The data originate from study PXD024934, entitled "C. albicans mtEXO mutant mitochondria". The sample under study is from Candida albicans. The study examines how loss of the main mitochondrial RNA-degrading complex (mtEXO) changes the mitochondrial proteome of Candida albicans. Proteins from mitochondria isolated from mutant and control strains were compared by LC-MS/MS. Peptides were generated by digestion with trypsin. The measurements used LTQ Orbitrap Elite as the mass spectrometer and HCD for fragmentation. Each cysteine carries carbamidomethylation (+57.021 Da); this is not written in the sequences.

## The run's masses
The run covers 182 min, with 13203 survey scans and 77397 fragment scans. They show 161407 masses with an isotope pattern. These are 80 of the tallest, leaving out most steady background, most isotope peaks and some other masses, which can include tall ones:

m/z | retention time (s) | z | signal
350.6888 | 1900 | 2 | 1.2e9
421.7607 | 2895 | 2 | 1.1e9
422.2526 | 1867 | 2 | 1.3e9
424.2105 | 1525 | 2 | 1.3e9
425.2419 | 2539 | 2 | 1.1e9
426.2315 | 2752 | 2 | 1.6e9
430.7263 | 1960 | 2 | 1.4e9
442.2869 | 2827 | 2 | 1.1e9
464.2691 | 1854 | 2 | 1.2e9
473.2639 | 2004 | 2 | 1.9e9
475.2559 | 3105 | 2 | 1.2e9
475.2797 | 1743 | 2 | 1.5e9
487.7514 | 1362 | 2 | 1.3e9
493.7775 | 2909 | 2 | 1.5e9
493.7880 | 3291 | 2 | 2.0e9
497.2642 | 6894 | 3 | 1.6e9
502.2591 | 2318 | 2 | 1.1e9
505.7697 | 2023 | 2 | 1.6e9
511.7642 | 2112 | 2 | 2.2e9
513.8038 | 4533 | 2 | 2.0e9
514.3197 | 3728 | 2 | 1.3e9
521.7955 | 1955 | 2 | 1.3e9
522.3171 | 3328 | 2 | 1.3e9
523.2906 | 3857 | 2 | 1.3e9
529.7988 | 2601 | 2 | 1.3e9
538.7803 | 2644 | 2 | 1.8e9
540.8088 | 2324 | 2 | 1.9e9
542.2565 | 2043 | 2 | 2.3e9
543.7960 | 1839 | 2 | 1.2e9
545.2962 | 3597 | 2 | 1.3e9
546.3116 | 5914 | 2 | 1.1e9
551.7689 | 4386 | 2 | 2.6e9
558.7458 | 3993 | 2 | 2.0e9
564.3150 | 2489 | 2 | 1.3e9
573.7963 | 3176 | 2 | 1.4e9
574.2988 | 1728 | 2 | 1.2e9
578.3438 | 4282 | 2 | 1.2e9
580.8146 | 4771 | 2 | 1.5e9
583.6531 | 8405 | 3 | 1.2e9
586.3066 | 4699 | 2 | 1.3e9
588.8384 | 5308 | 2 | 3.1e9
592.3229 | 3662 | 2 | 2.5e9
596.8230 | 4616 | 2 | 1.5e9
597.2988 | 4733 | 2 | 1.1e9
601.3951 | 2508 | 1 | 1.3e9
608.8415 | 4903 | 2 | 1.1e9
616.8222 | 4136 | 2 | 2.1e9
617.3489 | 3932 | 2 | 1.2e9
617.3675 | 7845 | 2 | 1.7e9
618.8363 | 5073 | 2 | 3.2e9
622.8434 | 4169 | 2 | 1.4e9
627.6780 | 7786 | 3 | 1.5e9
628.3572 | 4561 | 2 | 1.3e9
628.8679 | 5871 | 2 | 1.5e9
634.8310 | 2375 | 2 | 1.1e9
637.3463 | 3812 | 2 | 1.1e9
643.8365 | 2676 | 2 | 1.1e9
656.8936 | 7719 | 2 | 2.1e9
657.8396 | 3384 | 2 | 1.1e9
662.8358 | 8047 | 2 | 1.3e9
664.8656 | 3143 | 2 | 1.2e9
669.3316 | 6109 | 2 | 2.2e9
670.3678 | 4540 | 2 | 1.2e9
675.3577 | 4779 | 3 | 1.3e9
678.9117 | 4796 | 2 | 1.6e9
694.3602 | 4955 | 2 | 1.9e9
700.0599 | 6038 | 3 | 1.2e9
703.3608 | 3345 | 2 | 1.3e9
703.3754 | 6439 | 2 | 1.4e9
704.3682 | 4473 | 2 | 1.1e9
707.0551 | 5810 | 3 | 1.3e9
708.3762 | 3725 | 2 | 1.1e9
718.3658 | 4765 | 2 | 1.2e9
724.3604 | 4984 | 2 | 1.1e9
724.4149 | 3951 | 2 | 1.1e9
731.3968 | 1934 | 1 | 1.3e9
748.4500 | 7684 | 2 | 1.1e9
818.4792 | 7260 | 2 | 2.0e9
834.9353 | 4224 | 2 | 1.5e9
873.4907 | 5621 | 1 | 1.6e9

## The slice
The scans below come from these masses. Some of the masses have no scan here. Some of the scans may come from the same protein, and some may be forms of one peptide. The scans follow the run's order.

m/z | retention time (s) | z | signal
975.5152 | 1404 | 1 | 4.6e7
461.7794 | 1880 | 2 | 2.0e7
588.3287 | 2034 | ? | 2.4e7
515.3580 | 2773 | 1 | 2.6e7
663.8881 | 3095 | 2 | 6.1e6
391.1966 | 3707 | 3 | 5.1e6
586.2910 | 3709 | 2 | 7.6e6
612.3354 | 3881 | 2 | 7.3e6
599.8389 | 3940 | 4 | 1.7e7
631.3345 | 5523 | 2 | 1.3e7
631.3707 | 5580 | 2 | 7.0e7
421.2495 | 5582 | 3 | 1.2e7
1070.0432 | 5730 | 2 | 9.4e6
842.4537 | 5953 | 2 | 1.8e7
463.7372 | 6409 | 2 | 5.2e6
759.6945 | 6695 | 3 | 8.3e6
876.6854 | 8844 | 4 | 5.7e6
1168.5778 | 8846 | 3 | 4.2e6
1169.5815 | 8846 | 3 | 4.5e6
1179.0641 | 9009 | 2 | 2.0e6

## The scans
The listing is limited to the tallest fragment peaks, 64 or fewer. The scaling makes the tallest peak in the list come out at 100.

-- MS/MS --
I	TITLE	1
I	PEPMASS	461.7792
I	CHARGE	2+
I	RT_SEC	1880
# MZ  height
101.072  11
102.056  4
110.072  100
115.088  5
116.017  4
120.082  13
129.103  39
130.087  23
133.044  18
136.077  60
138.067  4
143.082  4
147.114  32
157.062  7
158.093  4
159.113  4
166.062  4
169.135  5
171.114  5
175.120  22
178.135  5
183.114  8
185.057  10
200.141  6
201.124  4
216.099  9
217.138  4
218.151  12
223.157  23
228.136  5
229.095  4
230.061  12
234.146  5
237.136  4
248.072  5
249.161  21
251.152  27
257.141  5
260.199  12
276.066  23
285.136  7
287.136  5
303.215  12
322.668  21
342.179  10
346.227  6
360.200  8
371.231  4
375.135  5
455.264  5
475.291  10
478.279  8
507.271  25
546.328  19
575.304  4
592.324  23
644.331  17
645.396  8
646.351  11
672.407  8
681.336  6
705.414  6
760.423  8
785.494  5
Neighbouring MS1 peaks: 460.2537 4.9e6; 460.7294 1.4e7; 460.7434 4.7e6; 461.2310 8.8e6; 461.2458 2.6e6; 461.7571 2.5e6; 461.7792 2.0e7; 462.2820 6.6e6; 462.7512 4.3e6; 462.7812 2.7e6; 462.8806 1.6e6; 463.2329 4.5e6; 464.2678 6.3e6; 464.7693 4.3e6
Likeliest peptide: HLLNNIAK
Probability: 99%
Annotated peaks:
147.11: y1
218.15: y2
672.41: y6
785.49: y7
251.15: b2
478.28: b4
592.32: b5
705.41: b6
129.10: y1-H2O
130.09: y1-NH3
200.14: y2-H2O
201.12: y2-NH3
346.23: b3-H2O
223.16: a2
342.18: internal LNN
455.26: internal LLNN
110.07: imm(H)

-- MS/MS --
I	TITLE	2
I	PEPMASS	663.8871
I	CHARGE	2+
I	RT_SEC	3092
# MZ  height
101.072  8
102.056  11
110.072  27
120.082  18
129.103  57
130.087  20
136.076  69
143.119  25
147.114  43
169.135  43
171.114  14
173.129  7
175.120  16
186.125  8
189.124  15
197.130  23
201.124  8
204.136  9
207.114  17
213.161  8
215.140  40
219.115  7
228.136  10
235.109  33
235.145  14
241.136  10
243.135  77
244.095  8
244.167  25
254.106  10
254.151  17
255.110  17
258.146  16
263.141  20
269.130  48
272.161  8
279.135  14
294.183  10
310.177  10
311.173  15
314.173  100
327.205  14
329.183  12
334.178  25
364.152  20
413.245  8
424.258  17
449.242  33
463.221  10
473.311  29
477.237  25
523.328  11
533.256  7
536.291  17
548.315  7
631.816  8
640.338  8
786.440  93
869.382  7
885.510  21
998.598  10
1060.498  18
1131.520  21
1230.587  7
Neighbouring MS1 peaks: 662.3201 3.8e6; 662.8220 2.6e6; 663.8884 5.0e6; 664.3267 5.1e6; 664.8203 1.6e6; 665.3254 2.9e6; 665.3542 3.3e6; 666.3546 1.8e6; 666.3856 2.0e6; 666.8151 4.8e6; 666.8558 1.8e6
Likeliest peptide: GLGTLVPSEPTKK
Probability: 99%
Annotated peaks:
147.11: y1
473.31: y4
786.44: y7
885.51: y8
998.60: y9
171.11: b2
228.14: b3
329.18: b4
129.10: y1-H2O
130.09: y1-NH3
311.17: b4-H2O
424.26: b5-H2O
523.33: b6-H2O
143.12: a2
254.15: internal LGT-H2O
272.16: internal LGT
327.21: internal PTK
640.34: internal PSEPTK
102.06: imm(E)

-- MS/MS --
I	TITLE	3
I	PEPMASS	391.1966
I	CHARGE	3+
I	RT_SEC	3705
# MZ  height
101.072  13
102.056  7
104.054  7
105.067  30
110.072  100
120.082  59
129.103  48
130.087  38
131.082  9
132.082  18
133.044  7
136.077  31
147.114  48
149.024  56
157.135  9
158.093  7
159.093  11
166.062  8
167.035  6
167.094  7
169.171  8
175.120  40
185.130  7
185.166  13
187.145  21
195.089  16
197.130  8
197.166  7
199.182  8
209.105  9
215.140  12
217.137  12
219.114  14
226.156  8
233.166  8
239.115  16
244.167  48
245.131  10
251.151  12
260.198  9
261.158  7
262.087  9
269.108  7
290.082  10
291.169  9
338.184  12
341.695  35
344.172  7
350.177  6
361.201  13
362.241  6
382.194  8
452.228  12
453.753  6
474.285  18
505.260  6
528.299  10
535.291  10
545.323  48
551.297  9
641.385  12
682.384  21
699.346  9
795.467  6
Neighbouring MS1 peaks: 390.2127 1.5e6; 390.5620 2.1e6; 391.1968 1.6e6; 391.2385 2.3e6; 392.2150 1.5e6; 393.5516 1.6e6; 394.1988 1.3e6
Likeliest peptide: SCELHALWR
Probability: 99%
Annotated peaks:
175.12: y1
361.20: y2
474.29: y3
545.32: y4
682.38: y5
341.70: y5 2+
795.47: y6
158.09: y1-NH3
344.17: y2-NH3
528.30: y4-NH3
453.75: y7-H2O 2+
102.06: imm(E)
110.07: imm(H)
133.04: imm(C(cam))
159.09: imm(W)

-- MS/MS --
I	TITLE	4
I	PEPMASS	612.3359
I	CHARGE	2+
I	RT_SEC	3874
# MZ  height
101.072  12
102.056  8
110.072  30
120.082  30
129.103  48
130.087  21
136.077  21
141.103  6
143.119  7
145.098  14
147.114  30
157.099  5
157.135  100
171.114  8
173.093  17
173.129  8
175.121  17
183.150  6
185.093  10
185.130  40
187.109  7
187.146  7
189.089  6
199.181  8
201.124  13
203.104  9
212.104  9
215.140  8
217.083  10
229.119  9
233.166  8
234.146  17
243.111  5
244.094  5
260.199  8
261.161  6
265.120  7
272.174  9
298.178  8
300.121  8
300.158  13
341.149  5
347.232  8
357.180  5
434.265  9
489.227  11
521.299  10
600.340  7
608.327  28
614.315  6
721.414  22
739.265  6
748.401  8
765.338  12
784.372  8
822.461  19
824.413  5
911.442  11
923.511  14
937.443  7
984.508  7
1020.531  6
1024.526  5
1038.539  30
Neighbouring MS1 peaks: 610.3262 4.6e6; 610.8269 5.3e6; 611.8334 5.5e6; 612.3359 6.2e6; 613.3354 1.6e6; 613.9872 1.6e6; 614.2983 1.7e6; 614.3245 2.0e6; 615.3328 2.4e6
Likeliest peptide: ALDTTLSSSLSK with an M+1 precursor
Probability: 99%
Annotated peaks:
147.11: y1
234.15: y2
347.23: y3
434.27: y4
521.30: y5
608.33: y6
721.41: y7
822.46: y8
923.51: y9
1038.54: y10
185.13: b2
300.16: b3
129.10: y1-H2O
130.09: y1-NH3
1020.53: y10-H2O
157.14: a2
173.13: internal LS-CO
185.09: internal TT-H2O
187.15: internal TL-CO
189.09: internal DT-CO
201.12: internal LS
203.10: internal TT
215.14: internal TL
217.08: internal DT
229.12: internal LD

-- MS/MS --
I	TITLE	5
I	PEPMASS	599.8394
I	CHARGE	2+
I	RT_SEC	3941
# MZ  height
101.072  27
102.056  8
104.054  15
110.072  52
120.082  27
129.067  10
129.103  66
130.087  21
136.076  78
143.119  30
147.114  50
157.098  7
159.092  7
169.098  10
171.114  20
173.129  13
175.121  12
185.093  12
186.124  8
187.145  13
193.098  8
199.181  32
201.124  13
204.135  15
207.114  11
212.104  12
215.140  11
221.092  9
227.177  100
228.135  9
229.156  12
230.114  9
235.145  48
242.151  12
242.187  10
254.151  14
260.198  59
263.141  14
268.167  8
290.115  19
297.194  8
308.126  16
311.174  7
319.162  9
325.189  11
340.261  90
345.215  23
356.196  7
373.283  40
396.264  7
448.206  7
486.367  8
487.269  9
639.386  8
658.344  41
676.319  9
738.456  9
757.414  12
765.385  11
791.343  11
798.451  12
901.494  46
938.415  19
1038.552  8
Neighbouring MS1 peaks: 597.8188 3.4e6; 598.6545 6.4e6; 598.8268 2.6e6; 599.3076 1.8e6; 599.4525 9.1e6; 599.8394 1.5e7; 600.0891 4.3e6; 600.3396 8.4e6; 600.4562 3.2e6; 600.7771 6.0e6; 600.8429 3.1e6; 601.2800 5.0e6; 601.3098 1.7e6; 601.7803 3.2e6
Against scan 2, this peptide measures about 128.10 Da lighter. Recurring here: that scan's b2, b3 and y1. Shifted by that mass: that scan's y4 to 345.22 (y3 here), y7 to 658.34 (y6 here), y8 to 757.41 (y7 here).
Likeliest peptide: GLGTLVPSEPTK
Probability: 99%
Annotated peaks:
147.11: y1
345.22: y3
658.34: y6
757.41: y7
171.11: b2
228.14: b3
129.10: y1-H2O
130.09: y1-NH3
311.17: b4-H2O
143.12: a2
102.06: imm(E)
Probably mixed in: GATIKPAVLQIEHHPYLQQPR, 4+, precursor 599.84. Ions: b2 129.07, y1 175.12, b3 230.11, b7 639.39, b8 738.46, y7 901.49, y8 1038.55

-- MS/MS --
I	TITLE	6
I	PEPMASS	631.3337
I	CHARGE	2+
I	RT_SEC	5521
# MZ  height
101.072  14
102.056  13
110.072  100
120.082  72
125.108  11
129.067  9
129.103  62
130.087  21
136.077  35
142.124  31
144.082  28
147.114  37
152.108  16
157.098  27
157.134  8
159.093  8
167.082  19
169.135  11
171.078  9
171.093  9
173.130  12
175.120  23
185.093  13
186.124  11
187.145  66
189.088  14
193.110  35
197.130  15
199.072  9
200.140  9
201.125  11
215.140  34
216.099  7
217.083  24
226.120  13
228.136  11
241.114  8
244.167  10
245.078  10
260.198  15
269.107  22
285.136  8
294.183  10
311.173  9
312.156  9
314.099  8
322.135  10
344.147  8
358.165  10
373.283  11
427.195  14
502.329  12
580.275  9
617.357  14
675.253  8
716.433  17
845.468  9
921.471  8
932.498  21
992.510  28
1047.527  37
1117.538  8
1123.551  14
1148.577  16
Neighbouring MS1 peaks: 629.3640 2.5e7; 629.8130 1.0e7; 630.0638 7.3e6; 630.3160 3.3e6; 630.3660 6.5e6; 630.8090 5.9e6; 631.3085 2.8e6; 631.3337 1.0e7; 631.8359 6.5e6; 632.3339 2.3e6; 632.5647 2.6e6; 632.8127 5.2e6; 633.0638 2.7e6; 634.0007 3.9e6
Likeliest peptide: LTDSEVDELLK
Probability: 99%
Annotated peaks:
147.11: y1
260.20: y2
373.28: y3
502.33: y4
617.36: y5
845.47: y7
932.50: y8
1047.53: y9
1148.58: y10
215.14: b2
129.10: y1-H2O
130.09: y1-NH3
197.13: b2-H2O
312.16: b3-H2O
187.15: a2
344.15: internal EVD
358.17: internal DEL
102.06: imm(E)
Probably mixed in: HMALLDEFER, 2+, precursor 630.81. Ions: y1 175.12, b2 269.11, y4 580.28, y7 921.47, y8 992.51, y9 1123.55

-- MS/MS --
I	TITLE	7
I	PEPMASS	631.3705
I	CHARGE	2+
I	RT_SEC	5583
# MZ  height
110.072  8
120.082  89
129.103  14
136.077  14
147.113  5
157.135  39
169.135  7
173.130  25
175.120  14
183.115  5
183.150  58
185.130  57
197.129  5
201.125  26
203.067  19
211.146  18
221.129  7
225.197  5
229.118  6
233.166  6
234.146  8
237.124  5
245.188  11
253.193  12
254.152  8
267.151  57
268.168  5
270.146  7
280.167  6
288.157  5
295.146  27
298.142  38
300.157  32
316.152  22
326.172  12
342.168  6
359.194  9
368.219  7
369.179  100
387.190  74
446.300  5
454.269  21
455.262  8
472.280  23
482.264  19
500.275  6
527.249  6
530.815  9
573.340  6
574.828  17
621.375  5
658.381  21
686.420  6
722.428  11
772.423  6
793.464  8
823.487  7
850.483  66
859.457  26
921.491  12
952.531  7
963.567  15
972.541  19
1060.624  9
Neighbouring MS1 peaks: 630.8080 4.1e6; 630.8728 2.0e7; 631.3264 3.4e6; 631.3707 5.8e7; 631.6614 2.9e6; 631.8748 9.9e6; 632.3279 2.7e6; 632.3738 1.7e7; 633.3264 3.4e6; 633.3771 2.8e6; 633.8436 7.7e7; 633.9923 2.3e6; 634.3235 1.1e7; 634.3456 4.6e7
Likeliest peptide: IPVEHLGDLLR
Probability: 90%
Annotated peaks:
175.12: y1
573.34: y5
686.42: y6
823.49: y7
952.53: y8
574.83: y10 2+
211.15: b2
183.15: a2
110.07: imm(H)
Probably mixed in: LSPIGATVYLAR, 2+, precursor 630.87. Ions: b2 201.13, y5 621.38, y6 722.43, y7 793.46, y8 850.48, y9 963.57, y10 1060.62

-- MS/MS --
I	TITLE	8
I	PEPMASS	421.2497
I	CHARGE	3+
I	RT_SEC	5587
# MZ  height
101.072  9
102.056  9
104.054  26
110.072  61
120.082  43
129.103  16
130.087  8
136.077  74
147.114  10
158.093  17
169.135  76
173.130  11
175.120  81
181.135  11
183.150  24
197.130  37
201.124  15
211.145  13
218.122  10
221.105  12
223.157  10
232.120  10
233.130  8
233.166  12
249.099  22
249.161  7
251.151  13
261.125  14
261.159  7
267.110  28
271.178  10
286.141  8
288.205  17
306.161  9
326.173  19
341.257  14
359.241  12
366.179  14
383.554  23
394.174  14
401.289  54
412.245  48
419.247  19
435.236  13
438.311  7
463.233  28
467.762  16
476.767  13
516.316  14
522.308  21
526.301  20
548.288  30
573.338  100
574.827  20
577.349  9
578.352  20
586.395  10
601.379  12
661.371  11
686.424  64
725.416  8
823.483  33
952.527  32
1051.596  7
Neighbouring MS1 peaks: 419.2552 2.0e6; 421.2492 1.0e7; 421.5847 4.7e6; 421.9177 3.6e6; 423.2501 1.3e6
Same neutral mass as scan 7, at another charge and at about the same time. Shared peaks include that scan's b2, y1, y5, y6, y7, y8 and y10 2+.
Likeliest peptide: IPVEHLGDLLR
Probability: 99%
Annotated peaks:
175.12: y1
288.21: y2
401.29: y3
516.32: y4
573.34: y5
686.42: y6
823.48: y7
412.25: y7 2+
952.53: y8
476.77: y8 2+
1051.60: y9
526.30: y9 2+
574.83: y10 2+
383.55: y10 3+
211.15: b2
158.09: y1-NH3
271.18: y2-NH3
467.76: y8-H2O 2+
183.15: a2
169.14: internal PV-CO
197.13: internal PV
223.16: internal HL-CO
249.10: internal EH-H2O
251.15: internal HL
267.11: internal EH
286.14: internal LGD
326.17: internal PVE
366.18: internal VEH
463.23: internal PVEH
102.06: imm(E)
110.07: imm(H)

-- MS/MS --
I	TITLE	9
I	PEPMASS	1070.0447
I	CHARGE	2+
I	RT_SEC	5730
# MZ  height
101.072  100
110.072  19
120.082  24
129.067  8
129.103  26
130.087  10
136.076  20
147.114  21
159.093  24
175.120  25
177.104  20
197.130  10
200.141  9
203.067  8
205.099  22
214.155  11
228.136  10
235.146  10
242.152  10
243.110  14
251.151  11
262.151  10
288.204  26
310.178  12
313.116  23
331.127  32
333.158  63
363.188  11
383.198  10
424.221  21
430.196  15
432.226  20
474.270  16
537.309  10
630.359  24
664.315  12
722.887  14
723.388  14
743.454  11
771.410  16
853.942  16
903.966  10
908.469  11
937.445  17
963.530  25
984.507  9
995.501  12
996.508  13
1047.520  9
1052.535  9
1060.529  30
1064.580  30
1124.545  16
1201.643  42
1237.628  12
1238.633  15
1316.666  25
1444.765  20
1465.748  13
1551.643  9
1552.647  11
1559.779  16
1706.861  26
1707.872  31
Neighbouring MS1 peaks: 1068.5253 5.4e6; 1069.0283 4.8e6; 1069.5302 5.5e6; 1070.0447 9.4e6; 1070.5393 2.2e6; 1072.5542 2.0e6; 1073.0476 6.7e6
Likeliest peptide: GFQVFDKDHTGYIGVGELR with an M+1 precursor
Probability: 99%
Annotated peaks:
175.12: y1
288.20: y2
474.27: y4
630.36: y6
743.45: y7
963.53: y9
1064.58: y10
1201.64: y11
1316.67: y12
1444.77: y13
722.89: y13 2+
1559.78: y14
1706.86: y15
853.94: y15 2+
205.10: b2
333.16: b3
432.23: b4
937.45: b8
177.10: a2
1060.53: parent-H2O 2+
200.14: internal QV-CO
228.14: internal QV
101.07: imm(Q)
110.07: imm(H)
120.08: imm(F)
136.08: imm(Y)
723.39: y13 2+ isotope
1707.87: y15 isotope

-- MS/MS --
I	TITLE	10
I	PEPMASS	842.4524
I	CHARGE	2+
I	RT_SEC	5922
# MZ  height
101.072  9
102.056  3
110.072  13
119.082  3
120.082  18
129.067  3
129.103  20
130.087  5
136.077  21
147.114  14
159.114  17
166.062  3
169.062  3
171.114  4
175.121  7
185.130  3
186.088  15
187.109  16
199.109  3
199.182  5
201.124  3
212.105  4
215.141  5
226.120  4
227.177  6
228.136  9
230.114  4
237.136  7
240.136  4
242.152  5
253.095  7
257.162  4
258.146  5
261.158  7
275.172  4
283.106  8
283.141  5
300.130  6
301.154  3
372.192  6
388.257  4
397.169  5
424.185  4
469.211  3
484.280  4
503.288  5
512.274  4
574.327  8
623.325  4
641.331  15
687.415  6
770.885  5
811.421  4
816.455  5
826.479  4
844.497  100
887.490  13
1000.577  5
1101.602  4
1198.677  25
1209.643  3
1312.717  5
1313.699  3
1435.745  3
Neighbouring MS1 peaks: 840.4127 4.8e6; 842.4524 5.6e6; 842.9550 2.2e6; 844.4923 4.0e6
Likeliest peptide: SVGQNPTLAEIADLQK
Probability: 99%
Annotated peaks:
147.11: y1
275.17: y2
388.26: y3
503.29: y4
574.33: y5
687.42: y6
816.46: y7
887.49: y8
1000.58: y9
1101.60: y10
1198.68: y11
1312.72: y12
187.11: b2
372.19: b4
129.10: y1-H2O
130.09: y1-NH3
257.16: y2-H2O
258.15: y2-NH3
226.12: b3-H2O
469.21: b5-NH3
159.11: a2
300.13: internal GQN
512.27: internal PTLAE
101.07: imm(Q)
102.06: imm(E)

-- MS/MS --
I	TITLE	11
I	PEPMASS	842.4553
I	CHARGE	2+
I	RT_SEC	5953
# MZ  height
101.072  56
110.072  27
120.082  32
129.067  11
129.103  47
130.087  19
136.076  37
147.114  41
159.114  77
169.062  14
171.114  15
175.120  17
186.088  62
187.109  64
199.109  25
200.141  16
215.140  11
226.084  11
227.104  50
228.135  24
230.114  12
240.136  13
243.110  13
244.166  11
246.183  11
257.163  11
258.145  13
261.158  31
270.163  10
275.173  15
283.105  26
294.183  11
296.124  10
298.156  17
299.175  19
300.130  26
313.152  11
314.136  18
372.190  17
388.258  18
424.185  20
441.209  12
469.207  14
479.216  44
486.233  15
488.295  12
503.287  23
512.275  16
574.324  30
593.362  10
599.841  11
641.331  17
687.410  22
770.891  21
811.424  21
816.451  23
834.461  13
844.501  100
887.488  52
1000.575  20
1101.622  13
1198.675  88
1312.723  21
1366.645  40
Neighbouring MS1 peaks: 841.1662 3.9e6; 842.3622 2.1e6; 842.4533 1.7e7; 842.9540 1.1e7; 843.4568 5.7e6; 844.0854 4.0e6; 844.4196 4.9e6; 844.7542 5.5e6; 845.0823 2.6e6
Same precursor as scan 10. Shared peaks include scan 10's y5, y6, y7, y8, y9, y10, y11 and y12.
Likeliest peptide: SVGQNPTLAEIADLQK
Probability: 99%
Annotated peaks:
147.11: y1
275.17: y2
388.26: y3
503.29: y4
574.32: y5
687.41: y6
816.45: y7
887.49: y8
1000.58: y9
1101.62: y10
1198.68: y11
599.84: y11 2+
1312.72: y12
187.11: b2
372.19: b4
486.23: b5
129.10: y1-H2O
130.09: y1-NH3
257.16: y2-H2O
258.15: y2-NH3
469.21: b5-NH3
159.11: a2
300.13: internal GQN
313.15: internal NPT
441.21: internal QNPT
512.28: internal PTLAE
101.07: imm(Q)

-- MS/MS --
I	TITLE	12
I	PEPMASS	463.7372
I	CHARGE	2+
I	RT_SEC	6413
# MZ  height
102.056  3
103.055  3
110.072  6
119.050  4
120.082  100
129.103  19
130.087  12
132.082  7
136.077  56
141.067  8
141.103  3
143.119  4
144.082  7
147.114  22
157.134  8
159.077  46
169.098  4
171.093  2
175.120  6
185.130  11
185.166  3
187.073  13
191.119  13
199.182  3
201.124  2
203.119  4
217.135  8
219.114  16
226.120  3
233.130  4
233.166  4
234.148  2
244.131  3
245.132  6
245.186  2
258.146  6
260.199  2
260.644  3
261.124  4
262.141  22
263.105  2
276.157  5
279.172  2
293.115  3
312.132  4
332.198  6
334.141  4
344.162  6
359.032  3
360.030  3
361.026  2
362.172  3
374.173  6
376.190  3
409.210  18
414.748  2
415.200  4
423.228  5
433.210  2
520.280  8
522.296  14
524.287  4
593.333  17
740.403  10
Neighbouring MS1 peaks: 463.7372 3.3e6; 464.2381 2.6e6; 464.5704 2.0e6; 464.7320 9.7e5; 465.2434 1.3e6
Likeliest peptide: DAFALFDK
Probability: 99%
Annotated peaks:
147.11: y1
262.14: y2
409.21: y3
522.30: y4
593.33: y5
740.40: y6
187.07: b2
334.14: b3
129.10: y1-H2O
130.09: y1-NH3
244.13: y2-H2O
159.08: a2
157.13: internal AL-CO
185.13: internal AL
191.12: internal AF-CO
219.11: internal AF
263.11: internal FD
332.20: internal FAL
376.19: internal LFD
120.08: imm(F)

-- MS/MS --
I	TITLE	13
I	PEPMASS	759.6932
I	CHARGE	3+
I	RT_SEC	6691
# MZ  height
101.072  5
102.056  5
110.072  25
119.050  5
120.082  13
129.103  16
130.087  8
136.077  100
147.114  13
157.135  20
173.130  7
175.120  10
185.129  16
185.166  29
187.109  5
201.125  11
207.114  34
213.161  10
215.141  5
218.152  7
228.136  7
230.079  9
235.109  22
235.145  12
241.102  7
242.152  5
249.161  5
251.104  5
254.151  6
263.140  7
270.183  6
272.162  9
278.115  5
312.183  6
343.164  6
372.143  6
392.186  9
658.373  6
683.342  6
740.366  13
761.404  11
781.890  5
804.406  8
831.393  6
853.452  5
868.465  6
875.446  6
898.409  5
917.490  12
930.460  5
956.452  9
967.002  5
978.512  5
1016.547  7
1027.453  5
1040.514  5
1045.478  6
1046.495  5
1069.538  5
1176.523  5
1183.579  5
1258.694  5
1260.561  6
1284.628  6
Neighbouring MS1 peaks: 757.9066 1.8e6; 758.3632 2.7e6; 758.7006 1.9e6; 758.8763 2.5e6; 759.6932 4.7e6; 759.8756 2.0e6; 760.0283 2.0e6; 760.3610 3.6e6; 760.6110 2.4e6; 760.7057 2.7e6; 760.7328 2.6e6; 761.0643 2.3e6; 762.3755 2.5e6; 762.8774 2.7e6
Likeliest peptide: LVYGEHGPYEDYLGPYFEK with an M+1 precursor
Probability: 90%
Annotated peaks:
147.11: y1
683.34: y5
740.37: y6
853.45: y7
213.16: b2
1260.56: b11
129.10: y1-H2O
130.09: y1-NH3
185.17: a2
392.19: internal DYL
102.06: imm(E)
110.07: imm(H)
120.08: imm(F)
136.08: imm(Y)

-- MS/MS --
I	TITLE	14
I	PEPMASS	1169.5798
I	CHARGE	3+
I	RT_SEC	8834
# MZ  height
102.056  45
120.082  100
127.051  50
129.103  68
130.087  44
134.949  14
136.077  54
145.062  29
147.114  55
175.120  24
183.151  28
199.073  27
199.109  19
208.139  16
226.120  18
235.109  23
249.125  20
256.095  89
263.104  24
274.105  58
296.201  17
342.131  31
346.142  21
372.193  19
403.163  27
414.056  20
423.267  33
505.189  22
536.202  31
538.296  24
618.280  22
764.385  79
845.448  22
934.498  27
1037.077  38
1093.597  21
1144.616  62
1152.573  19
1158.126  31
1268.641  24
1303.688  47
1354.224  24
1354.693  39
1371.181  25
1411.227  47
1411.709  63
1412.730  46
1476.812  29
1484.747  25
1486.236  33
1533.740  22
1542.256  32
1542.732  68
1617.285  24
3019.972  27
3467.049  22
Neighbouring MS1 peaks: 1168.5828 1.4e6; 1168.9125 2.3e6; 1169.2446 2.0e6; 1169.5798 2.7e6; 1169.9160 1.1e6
Likeliest peptide: GSEFDFDTYQEIIN[Deamidated]RPDGFKPLGLPEDYIK with an M+2 precursor
Probability: 90%
Annotated peaks:
147.11: y1
423.27: y3
538.30: y4
764.39: y6
934.50: y8
1144.62: y10
1476.81: y13
1037.08: y18 2+
1093.60: y19 2+
1158.13: y20 2+
1303.69: y22 2+
1354.22: y23 2+
1411.71: y24 2+
145.06: b2
274.11: b3
536.20: b5
1371.18: b24 2+
129.10: y1-H2O
130.09: y1-NH3
1533.74: y26-H2O 2+
127.05: b2-H2O
256.10: b3-H2O
403.16: b4-H2O
235.11: internal FD-CO
263.10: internal FD
342.13: internal PED
618.28: internal PEDYI
102.06: imm(E)
120.08: imm(F)
136.08: imm(Y)

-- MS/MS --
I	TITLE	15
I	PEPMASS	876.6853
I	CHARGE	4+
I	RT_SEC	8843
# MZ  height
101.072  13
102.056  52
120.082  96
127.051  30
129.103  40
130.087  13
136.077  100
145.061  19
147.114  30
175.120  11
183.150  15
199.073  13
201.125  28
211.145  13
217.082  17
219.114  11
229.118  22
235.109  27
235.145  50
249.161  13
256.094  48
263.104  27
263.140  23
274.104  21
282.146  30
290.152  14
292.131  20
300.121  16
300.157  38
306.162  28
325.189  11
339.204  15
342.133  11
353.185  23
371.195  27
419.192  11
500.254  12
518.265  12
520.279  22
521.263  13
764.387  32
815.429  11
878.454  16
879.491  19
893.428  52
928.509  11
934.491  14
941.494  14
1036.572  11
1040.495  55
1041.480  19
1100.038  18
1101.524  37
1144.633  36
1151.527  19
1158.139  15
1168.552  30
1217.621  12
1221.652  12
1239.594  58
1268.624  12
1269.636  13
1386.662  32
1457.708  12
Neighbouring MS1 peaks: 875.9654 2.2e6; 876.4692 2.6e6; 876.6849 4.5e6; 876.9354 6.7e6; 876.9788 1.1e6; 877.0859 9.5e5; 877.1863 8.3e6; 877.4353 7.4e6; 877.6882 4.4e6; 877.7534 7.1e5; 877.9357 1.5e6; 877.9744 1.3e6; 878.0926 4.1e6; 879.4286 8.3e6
Likeliest peptide: GSEFDFDTYQEIINRPDGFKPLGLPEDYIK
Probability: 90%
Annotated peaks:
147.11: y1
764.39: y6
934.49: y8
1144.63: y10
1036.57: y18 2+
1221.65: y21 2+
145.06: b2
274.10: b3
129.10: y1-H2O
130.09: y1-NH3
520.28: y4-H2O
521.26: y4-NH3
127.05: b2-H2O
256.09: b3-H2O
342.13: internal PED
353.19: internal QEI-H2O
371.20: internal QEI
101.07: imm(Q)
102.06: imm(E)
120.08: imm(F)
136.08: imm(Y)

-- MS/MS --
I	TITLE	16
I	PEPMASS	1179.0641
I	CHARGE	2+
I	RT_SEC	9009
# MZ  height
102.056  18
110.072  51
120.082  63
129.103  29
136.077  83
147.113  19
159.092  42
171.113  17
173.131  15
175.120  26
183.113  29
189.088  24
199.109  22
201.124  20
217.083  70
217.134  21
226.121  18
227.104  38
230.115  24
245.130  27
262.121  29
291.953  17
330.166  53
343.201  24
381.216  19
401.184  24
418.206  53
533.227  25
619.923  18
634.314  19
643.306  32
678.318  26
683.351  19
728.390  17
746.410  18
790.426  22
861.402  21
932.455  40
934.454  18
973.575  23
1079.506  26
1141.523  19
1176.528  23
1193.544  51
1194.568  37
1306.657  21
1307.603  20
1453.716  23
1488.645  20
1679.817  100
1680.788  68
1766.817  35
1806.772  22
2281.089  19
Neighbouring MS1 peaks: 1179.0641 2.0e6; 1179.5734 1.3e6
Likeliest peptide: SEIFNSPEFLNFAQSIDNER
Probability: 99%
Annotated peaks:
175.12: y1
418.21: y3
533.23: y4
861.40: y7
932.46: y8
1079.51: y9
1193.54: y10
1306.66: y11
1453.72: y12
1679.82: y14
1766.82: y15
217.08: b2
330.17: b3
678.32: b6
401.18: y3-NH3
1176.53: y10-NH3
189.09: a2
173.13: internal SI-CO
183.11: internal SI-H2O
199.11: internal PE-CO
201.12: internal SI
227.10: internal PE
262.12: internal FN
102.06: imm(E)
120.08: imm(F)

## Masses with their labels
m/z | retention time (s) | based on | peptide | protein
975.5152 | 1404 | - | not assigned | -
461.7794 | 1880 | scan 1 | HLLNNIAK | Transmembrane protein 135 N-terminal domain-containing protein (A0A1D8PDY5)
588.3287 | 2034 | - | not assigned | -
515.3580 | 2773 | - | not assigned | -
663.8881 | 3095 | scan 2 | GLGTLVPSEPTKK | Transmembrane protein 135 N-terminal domain-containing protein (A0A1D8PDY5)
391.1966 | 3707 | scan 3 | SCELHALWR | Transmembrane protein 135 N-terminal domain-containing protein (A0A1D8PDY5)
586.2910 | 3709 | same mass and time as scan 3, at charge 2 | SCELHALWR | Transmembrane protein 135 N-terminal domain-containing protein (A0A1D8PDY5)
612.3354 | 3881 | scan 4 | ALDTTLSSSLSK with an M+1 precursor | Transmembrane protein 135 N-terminal domain-containing protein (A0A1D8PDY5)
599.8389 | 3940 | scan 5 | GLGTLVPSEPTK | Transmembrane protein 135 N-terminal domain-containing protein (A0A1D8PDY5)
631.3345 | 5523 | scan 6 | LTDSEVDELLK | MLC1
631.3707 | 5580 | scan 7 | IPVEHLGDLLR | MLC1
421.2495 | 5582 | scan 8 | IPVEHLGDLLR | MLC1
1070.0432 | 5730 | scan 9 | GFQVFDKDHTGYIGVGELR with an M+1 precursor | MLC1
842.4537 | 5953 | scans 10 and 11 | SVGQNPTLAEIADLQK | MLC1
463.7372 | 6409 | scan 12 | DAFALFDK | MLC1
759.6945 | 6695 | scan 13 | LVYGEHGPYEDYLGPYFEK with an M+1 precursor | Transmembrane protein 135 N-terminal domain-containing protein (A0A1D8PDY5)
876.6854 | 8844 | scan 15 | GSEFDFDTYQEIINRPDGFKPLGLPEDYIK | MLC1
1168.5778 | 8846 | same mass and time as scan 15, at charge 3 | GSEFDFDTYQEIINRPDGFKPLGLPEDYIK | MLC1
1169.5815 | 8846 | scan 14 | GSEFDFDTYQEIIN[Deamidated]RPDGFKPLGLPEDYIK with an M+2 precursor | MLC1
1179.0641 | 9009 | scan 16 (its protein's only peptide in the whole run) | SEIFNSPEFLNFAQSIDNER | Ndc10 domain-containing protein (A0A1D8PPB4) (rests on one peptide)

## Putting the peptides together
- Scans 1, 2, 3, 4, 5 and 13: 6 peptides of Transmembrane protein 135 N-terminal domain-containing protein (CAALFM_C106920CA, A0A1D8PDY5). These scans cover residues 21-28, 157-168, 231-249, 277-285 and 398-410 of its 451 residues.
- Scans 6, 7, 8, 9, 10, 11, 12, 14 and 15: 6 peptides of Mlc1p (MLC1, A0A1D8PSE1). These scans cover residues 10-17, 23-49, 53-101 and 111-121 of its 143 residues.